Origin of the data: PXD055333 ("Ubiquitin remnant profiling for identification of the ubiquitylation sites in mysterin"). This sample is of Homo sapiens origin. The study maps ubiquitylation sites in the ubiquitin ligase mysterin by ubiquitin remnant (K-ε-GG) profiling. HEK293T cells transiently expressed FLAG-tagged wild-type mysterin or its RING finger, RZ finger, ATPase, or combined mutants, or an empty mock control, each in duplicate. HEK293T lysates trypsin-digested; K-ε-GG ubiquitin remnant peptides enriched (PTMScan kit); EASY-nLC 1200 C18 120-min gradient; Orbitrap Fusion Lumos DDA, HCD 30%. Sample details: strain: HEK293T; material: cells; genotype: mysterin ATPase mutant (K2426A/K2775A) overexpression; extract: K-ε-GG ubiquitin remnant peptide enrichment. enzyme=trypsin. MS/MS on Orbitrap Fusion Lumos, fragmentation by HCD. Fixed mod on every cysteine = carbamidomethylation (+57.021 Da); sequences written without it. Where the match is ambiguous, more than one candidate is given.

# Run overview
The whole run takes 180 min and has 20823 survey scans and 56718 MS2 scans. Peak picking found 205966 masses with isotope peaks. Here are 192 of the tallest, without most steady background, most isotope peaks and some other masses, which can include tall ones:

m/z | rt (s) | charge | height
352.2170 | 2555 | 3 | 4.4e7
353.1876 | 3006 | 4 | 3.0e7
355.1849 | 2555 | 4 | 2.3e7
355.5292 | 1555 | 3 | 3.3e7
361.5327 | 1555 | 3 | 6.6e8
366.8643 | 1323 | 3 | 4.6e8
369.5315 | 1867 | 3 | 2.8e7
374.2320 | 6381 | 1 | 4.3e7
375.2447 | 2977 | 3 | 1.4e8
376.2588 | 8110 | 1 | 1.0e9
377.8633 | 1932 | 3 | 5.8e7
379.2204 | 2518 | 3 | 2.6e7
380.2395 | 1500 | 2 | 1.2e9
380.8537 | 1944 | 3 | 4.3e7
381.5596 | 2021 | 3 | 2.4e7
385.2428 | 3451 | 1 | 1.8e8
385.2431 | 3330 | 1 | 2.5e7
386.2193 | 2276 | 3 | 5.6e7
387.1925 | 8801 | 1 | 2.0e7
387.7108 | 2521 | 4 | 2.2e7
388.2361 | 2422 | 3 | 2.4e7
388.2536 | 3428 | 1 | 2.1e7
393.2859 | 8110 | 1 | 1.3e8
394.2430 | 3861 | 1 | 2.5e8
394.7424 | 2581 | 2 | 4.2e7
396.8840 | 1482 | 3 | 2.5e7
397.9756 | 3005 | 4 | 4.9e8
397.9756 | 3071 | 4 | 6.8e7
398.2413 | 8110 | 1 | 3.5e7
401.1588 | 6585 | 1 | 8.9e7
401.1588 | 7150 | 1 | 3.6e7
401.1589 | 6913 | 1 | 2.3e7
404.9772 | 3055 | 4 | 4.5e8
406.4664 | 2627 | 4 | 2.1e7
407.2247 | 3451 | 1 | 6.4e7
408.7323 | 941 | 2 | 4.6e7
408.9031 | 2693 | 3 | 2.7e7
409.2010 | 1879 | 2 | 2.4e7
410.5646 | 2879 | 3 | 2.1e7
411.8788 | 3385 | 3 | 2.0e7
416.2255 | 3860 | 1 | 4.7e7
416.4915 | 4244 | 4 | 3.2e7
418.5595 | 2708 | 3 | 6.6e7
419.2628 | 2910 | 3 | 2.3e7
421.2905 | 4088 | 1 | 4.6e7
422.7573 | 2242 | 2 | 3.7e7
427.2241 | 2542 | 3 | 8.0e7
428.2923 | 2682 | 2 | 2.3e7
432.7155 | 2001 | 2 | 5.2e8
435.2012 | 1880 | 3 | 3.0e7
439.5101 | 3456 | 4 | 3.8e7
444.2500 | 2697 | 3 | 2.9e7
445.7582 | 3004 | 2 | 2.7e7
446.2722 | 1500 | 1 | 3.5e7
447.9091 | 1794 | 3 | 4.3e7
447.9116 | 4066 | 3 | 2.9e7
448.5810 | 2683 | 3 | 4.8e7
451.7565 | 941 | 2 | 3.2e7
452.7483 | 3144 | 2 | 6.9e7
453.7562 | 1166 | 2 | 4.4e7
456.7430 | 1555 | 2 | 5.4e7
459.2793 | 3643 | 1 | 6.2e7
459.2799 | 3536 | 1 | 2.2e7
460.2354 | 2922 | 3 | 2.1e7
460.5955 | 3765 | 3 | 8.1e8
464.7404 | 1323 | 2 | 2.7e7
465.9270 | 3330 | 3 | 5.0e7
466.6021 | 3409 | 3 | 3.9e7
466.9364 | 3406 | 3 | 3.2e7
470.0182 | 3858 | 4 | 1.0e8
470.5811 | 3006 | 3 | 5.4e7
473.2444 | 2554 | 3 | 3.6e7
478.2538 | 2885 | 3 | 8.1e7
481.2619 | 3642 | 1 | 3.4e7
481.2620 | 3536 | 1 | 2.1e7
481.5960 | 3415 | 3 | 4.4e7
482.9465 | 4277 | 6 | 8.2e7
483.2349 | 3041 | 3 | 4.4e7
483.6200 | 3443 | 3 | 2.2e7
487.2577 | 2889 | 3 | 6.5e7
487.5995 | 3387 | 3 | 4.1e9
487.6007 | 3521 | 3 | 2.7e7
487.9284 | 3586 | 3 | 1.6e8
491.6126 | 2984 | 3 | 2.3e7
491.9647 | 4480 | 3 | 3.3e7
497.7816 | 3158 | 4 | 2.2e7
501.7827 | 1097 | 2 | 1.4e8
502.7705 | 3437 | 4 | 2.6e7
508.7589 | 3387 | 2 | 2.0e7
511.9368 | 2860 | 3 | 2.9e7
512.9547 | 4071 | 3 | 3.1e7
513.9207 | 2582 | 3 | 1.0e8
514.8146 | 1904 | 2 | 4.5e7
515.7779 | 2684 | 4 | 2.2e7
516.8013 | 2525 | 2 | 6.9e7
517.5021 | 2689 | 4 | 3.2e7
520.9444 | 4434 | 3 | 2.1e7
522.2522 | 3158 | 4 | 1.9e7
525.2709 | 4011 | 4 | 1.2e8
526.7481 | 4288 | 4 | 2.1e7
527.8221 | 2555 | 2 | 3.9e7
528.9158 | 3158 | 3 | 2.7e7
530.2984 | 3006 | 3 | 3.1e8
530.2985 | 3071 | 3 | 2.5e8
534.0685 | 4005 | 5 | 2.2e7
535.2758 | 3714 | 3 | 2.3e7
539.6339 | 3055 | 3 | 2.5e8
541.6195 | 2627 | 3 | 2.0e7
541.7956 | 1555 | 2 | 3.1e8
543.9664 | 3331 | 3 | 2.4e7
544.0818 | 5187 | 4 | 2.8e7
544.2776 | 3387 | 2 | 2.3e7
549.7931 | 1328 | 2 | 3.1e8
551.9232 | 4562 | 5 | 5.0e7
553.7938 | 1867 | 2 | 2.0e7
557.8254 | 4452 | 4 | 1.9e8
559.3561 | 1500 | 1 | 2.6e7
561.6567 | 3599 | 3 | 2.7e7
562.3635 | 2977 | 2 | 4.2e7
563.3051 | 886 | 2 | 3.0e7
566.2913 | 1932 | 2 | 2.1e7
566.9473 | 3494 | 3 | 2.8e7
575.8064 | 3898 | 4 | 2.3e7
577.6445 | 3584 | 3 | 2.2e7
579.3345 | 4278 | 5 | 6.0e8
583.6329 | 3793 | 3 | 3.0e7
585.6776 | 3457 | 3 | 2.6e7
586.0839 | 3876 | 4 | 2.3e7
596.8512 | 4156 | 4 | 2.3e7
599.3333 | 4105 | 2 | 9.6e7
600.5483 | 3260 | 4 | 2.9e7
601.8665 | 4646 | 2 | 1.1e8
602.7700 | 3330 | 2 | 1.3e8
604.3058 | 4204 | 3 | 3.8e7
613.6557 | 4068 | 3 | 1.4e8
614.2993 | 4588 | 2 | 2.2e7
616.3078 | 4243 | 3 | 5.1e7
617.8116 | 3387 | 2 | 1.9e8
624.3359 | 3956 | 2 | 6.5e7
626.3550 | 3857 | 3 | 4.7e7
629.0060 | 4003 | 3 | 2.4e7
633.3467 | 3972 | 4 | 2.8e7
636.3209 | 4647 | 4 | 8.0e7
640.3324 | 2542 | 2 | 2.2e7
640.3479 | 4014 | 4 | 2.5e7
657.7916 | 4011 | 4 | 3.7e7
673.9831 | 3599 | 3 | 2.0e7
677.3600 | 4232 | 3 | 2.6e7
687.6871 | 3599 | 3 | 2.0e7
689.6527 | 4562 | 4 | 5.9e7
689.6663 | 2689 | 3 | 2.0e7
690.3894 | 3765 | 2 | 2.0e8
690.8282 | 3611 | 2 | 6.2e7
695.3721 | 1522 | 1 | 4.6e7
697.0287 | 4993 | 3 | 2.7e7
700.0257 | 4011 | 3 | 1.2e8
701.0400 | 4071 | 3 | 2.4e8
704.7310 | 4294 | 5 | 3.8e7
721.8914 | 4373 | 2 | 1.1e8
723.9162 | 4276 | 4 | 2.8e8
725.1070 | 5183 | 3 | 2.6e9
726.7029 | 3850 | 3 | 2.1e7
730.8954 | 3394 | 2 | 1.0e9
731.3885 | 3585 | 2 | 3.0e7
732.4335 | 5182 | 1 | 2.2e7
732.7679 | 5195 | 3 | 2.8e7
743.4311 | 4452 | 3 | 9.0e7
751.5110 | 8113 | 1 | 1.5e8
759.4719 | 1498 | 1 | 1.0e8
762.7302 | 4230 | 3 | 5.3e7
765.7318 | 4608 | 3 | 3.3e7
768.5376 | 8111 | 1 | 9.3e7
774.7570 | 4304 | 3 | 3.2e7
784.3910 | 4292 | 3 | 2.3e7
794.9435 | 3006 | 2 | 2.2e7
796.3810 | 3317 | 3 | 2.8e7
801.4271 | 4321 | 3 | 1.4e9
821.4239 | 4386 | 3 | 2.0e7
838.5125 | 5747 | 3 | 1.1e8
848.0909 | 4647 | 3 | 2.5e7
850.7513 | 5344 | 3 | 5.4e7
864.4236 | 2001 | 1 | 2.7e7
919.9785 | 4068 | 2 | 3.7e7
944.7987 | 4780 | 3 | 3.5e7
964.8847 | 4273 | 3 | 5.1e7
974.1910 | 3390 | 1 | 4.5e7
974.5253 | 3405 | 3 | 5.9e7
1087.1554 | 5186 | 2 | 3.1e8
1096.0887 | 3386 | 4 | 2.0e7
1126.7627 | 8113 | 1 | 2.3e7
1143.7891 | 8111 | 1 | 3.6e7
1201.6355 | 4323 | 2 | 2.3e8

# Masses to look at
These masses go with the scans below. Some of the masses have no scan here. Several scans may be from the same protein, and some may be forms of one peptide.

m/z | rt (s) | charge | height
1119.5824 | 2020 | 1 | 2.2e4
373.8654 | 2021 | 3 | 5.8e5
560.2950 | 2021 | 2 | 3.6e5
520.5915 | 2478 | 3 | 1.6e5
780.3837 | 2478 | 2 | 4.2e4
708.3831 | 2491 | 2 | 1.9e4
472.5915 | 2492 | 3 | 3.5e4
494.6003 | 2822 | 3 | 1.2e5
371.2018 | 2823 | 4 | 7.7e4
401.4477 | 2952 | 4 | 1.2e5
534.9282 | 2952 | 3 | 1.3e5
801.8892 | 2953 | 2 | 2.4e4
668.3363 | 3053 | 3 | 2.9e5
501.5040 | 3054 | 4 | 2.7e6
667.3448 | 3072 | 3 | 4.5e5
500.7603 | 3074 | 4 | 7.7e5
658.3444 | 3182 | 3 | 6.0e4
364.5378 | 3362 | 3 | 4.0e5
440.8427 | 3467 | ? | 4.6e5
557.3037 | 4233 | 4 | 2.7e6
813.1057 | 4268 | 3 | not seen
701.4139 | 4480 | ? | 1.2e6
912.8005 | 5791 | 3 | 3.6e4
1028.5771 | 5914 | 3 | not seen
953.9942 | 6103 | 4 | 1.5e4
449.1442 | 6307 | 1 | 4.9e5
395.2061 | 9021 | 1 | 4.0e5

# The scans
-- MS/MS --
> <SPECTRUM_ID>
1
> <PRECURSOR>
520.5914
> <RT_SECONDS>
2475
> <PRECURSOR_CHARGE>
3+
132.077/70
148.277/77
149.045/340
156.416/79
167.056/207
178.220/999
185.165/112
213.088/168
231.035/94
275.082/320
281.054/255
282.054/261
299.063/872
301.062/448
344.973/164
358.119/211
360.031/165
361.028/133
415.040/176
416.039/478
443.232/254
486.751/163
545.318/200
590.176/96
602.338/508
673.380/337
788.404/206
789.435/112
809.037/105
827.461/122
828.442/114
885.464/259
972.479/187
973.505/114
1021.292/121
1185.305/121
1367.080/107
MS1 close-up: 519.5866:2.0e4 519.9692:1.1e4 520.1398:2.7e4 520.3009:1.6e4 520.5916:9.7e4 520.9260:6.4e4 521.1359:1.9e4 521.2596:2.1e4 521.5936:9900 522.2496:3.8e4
Best match: NCTIVSPDAGGAK[GG]R
Match probability: 99%
Also possible: none
Peak labels:
mz,ion
275.082,b2
358.119,b3-H2O
443.232,y8^2
486.751,y9^2
545.318,y4
602.338,y5
673.380,y6
788.404,y7
885.464,y8
972.479,y9

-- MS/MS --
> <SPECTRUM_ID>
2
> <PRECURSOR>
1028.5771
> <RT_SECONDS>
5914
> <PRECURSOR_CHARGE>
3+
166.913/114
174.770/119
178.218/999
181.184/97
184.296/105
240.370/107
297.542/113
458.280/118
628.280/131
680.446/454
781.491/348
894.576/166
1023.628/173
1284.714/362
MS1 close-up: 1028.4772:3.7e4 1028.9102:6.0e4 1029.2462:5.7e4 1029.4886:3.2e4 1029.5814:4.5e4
Best match: VTLATLK[GG]M[Oxidation]SVQPTVSLGGFEITPPVVLR
Match probability: 60%
Also possible: none
Peak labels:
mz,ion
680.446,y6
781.491,y7
894.576,y8
1023.628,y9

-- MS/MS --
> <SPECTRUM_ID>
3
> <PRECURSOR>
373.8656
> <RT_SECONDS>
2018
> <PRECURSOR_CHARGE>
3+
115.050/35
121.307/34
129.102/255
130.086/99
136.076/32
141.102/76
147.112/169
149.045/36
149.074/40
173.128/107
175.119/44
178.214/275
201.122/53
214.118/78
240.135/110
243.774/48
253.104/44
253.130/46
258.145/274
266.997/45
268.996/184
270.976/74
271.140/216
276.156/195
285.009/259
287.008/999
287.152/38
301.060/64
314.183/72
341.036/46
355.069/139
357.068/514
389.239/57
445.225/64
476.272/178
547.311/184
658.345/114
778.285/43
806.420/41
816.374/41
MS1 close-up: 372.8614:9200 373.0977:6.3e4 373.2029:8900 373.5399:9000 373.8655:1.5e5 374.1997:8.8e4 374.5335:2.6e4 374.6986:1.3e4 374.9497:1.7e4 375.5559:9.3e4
Best match: AK[GG]MQASIEK
Match probability: 99%
Also possible: none
Peak labels:
mz,ion
129.102,y1-H2O
130.086,y1-NH3
147.112,y1
258.145,y2-H2O
276.156,y2
314.183,b2
389.239,y3
445.225,b3
476.272,y4
547.311,y5
658.345,y6-NH3
806.420,y7

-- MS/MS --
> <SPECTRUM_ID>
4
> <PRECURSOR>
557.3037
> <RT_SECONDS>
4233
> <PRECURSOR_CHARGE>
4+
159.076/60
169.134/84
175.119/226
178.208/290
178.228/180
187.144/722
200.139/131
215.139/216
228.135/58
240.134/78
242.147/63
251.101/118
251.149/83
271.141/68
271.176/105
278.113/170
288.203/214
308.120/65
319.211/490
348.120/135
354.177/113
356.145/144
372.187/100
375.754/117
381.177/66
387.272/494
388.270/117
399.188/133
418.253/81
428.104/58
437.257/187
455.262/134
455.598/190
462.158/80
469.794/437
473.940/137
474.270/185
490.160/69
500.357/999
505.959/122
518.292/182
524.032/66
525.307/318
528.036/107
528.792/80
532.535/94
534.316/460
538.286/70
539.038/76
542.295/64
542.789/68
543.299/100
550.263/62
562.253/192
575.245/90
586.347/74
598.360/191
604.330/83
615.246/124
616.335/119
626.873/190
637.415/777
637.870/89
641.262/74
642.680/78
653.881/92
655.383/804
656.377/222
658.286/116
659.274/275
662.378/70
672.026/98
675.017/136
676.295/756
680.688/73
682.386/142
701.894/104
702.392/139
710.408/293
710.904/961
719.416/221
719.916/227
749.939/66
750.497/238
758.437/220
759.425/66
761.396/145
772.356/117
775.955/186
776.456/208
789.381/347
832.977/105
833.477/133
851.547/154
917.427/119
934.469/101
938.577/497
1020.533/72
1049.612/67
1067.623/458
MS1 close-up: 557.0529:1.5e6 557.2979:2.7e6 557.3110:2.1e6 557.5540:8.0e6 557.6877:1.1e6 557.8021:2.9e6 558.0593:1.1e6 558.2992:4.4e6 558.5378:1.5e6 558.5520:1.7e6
Best match: unknown

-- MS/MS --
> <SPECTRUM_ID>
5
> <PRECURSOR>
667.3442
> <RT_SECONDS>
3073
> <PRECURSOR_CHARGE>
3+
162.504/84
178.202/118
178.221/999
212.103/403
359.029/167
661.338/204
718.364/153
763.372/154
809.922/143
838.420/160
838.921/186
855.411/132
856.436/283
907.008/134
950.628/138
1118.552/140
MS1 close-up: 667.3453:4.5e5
Best match: PNIK[GG]IFSGSSHQDLSQK
Match probability: 90%
Also possible: none
Peak labels:
mz,ion
212.103,b2
661.338,p-H2O^3
718.364,y6
763.372,b13^2
838.420,y14^2
838.921,y14^2+i

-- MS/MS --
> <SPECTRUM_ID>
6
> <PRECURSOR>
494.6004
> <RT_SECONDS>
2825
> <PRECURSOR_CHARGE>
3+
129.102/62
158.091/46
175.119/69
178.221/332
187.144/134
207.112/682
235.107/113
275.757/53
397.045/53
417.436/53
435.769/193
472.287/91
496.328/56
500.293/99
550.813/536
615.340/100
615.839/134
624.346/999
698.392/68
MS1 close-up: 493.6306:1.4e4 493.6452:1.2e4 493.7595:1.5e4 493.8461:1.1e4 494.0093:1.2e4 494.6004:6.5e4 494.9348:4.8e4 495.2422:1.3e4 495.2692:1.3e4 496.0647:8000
Best match: SFFTEK[GG]RPISR
Match probability: 99%
Also possible: none
Peak labels:
mz,ion
158.091,y1-NH3
175.119,y1
207.112,a2
235.107,b2
435.769,y6^2
472.287,y4
500.293,y7^2
550.813,y8^2
615.340,y9-H2O^2
615.839,y9-NH3^2
624.346,y9^2

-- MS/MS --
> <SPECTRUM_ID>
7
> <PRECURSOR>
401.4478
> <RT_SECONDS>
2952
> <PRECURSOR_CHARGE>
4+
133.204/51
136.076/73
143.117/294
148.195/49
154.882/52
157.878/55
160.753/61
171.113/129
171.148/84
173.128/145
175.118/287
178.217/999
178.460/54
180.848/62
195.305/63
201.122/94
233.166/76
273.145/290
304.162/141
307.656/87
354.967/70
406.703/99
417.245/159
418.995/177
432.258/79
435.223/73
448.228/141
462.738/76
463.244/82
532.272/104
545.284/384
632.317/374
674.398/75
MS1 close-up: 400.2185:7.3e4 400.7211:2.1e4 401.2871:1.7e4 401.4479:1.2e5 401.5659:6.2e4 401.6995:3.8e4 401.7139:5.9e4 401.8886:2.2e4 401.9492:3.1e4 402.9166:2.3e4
Best match: LFK[GG]HNDMADLER
Match probability: 90%
Also possible: none
Peak labels:
mz,ion
175.118,y1
233.166,a2
304.162,y2
417.245,y3
435.223,b6^2
532.272,y4

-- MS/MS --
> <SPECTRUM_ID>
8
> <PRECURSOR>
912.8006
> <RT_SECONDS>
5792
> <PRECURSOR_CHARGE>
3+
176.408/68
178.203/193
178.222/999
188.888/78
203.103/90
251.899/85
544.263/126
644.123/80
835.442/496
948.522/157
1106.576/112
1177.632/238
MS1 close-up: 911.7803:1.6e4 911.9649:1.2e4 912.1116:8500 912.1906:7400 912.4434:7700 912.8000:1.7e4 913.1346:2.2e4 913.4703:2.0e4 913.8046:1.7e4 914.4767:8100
Best match: TEEAIIYSYGFATIASAIPAYSK[GG]R
Match probability: 60%
Also possible: none
Peak labels:
mz,ion
203.103,a2
544.263,b5
835.442,y6
948.522,y7
1177.632,y10

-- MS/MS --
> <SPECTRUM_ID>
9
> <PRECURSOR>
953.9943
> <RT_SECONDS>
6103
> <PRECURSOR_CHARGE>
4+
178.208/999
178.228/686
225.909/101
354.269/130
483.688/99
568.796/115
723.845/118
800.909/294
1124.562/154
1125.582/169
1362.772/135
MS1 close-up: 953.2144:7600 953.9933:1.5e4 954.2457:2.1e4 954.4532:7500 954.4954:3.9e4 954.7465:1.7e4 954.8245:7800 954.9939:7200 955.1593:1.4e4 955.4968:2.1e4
Best match: TLLEGPDPAELLLMGSYLGK[GG]PGPPQPAAAPEGQDLR
Match probability: 60%
Also possible: none
Peak labels:
mz,ion
800.909,y16^2
1124.562,y11
1362.772,b13

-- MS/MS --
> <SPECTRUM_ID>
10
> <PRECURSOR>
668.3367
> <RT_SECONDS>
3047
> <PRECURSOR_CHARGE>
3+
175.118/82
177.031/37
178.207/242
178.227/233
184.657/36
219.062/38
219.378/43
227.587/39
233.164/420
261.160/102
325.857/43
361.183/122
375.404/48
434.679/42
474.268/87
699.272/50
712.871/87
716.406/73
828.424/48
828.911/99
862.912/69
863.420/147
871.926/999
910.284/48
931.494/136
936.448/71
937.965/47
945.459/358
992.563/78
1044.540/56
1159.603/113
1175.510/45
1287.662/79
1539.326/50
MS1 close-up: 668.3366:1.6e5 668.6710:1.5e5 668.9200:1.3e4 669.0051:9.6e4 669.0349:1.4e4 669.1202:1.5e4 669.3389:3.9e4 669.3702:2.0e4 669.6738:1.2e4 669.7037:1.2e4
Best match: IFSGSSHQDLSQK[GG]IADR
Match probability: 99%
Also possible: none
Peak labels:
mz,ion
175.118,y1
233.164,a2
261.160,b2
361.183,y3
474.268,y4
712.871,y11^2
716.406,y5
862.912,y15-H2O^2
863.420,y15-NH3^2
871.926,y15^2
931.494,y7
936.448,y16-H2O^2
945.459,y16^2
1159.603,y9
1287.662,y10

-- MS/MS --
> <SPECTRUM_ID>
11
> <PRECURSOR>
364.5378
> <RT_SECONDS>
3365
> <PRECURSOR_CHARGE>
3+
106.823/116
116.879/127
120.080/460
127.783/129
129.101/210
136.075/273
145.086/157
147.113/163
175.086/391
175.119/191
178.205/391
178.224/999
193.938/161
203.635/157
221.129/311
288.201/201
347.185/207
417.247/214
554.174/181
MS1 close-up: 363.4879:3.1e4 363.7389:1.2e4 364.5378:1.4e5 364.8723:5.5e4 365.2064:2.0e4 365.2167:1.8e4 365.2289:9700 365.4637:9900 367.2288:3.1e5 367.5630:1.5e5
Best match: no peptide assigned

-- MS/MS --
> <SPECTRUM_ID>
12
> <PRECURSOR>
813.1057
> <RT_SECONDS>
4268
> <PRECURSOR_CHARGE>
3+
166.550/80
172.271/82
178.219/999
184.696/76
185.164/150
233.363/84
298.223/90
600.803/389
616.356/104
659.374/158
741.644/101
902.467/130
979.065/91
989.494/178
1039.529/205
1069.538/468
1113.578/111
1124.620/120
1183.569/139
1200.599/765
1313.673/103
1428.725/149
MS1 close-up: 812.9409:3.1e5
Best match: LVGQGASAVLLDLPNSGGEAQAK[GG]K
Match probability: 90%
Also possible: none
Peak labels:
mz,ion
185.164,a2
600.803,y11^2
659.374,y5
902.467,y8
989.494,y9
1124.620,b12
1183.569,y11-NH3
1200.599,y11
1313.673,y12
1428.725,y13

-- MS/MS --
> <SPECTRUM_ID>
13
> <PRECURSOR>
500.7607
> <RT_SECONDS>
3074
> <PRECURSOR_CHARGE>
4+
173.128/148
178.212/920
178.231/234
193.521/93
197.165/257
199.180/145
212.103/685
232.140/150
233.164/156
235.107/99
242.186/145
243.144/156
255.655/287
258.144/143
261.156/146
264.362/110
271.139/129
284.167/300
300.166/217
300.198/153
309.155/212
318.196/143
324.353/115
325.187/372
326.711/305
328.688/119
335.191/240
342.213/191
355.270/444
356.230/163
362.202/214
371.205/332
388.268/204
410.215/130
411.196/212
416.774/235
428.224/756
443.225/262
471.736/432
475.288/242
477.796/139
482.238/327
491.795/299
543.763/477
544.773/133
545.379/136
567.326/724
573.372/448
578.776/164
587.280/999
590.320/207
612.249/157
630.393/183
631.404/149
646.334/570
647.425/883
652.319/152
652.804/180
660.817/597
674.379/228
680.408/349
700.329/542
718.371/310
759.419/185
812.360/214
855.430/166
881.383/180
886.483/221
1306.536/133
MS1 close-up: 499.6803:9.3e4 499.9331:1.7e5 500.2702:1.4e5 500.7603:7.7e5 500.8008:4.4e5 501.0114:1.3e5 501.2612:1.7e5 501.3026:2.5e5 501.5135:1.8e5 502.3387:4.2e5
Best match: PNIK[GG]IFSGSSHQDLSQK
Match probability: 99%
Also possible: none
Peak labels:
mz,ion
212.103,b2
258.144,y2-NH3
284.167,b4^2
325.187,b3
362.202,y3
428.224,y7^2
471.736,y8^2
475.288,y4
543.763,y10^2
567.326,b4
578.776,y11-NH3^2
587.280,y11^2
590.320,y5
660.817,y12^2
680.408,b5
718.371,y6
855.430,y7

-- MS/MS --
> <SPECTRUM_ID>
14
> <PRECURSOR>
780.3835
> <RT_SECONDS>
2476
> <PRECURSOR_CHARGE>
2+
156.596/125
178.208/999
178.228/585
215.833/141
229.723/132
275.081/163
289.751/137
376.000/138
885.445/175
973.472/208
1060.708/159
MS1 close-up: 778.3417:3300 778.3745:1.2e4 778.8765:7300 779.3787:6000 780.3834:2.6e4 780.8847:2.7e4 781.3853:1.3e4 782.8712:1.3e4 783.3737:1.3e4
Best match: NCTIVSPDAGGAK[GG]R
Match probability: 60%
Also possible: none
Peak labels:
mz,ion
275.081,b2
885.445,y8

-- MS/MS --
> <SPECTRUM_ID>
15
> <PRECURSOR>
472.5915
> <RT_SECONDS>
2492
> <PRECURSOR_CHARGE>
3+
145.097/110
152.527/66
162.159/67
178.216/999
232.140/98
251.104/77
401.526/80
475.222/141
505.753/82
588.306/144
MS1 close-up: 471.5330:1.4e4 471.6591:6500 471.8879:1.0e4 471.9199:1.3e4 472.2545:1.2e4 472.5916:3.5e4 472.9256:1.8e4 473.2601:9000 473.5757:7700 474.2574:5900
Best match: TAQK[GG]TALLQDGR
Match probability: 90%
Also possible: none
Peak labels:
mz,ion
145.097,a2
232.140,y2
475.222,y4
588.306,y5

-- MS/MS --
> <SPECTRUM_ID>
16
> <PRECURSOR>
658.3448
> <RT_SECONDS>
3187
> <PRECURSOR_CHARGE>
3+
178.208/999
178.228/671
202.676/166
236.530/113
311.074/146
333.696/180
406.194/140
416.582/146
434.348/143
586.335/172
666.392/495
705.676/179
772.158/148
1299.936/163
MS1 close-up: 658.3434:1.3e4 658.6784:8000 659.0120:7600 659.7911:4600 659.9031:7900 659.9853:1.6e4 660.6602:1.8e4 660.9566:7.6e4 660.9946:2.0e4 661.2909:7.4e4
Best match: YLEK[GG]EEKCLPPPSIR
Match probability: 30%
Also possible: YLEKEEK[GG]CLPPPSIR (25%)
Positional isomers that this scan does not fully resolve.
Peak labels (best match):
mz,ion
333.696,y6^2
406.194,b3
666.392,y6

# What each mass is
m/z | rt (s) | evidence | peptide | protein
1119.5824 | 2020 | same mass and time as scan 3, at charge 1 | AK[GG]MQASIEK | NPM1
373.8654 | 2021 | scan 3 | AK[GG]MQASIEK | NPM1
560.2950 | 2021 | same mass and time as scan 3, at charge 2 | AK[GG]MQASIEK | NPM1
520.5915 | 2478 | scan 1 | NCTIVSPDAGGAK[GG]R | PRPS1
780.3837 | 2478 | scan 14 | NCTIVSPDAGGAK[GG]R (uncertain) | PRPS1, if the peptide is right
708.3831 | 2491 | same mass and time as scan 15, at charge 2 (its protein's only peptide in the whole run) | TAQK[GG]TALLQDGR | DPCD (rests on one peptide)
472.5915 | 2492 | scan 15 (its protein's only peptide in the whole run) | TAQK[GG]TALLQDGR | DPCD (rests on one peptide)
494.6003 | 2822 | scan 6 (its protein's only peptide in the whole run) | SFFTEK[GG]RPISR | TMED3 (rests on one peptide)
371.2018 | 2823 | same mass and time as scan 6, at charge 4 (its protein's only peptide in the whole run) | SFFTEK[GG]RPISR | TMED3 (rests on one peptide)
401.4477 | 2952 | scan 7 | LFK[GG]HNDMADLER | SPTLC1
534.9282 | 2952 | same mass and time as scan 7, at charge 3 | LFK[GG]HNDMADLER | SPTLC1
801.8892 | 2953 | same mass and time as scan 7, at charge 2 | LFK[GG]HNDMADLER | SPTLC1
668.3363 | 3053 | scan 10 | IFSGSSHQDLSQK[GG]IADR | PRPS1 (or a close relative)
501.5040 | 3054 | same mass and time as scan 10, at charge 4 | IFSGSSHQDLSQK[GG]IADR | PRPS1 (or a close relative)
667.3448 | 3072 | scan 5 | PNIK[GG]IFSGSSHQDLSQK | PRPS1 (or a close relative)
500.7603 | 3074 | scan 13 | PNIK[GG]IFSGSSHQDLSQK | PRPS1 (or a close relative)
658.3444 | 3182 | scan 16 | YLEK[GG]EEKCLPPPSIR (only a guess) | SPTLC1, if the peptide is right
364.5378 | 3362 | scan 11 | not assigned | -
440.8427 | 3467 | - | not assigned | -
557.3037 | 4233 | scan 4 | not assigned | -
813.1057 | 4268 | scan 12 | LVGQGASAVLLDLPNSGGEAQAK[GG]K | HSD17B10
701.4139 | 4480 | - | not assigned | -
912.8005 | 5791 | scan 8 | TEEAIIYSYGFATIASAIPAYSK[GG]R (uncertain) | SPTLC1, if the peptide is right
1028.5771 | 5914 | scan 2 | VTLATLK[GG]M[Oxidation]SVQPTVSLGGFEITPPVVLR (uncertain) | NPM1, if the peptide is right
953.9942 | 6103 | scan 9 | TLLEGPDPAELLLMGSYLGK[GG]PGPPQPAAAPEGQDLR (uncertain) | POM121, if the peptide is right
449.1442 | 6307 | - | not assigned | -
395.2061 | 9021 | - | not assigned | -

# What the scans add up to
- Scans 1, 5, 10 and 13: 3 peptides of Ribose-phosphate pyrophosphokinase 1 (PRPS1, P60891). These scans cover residues 2-22 and 164-177 of its 318 residues. 2 of the peptides could also come from a close relative. Scan 14 may belong here too.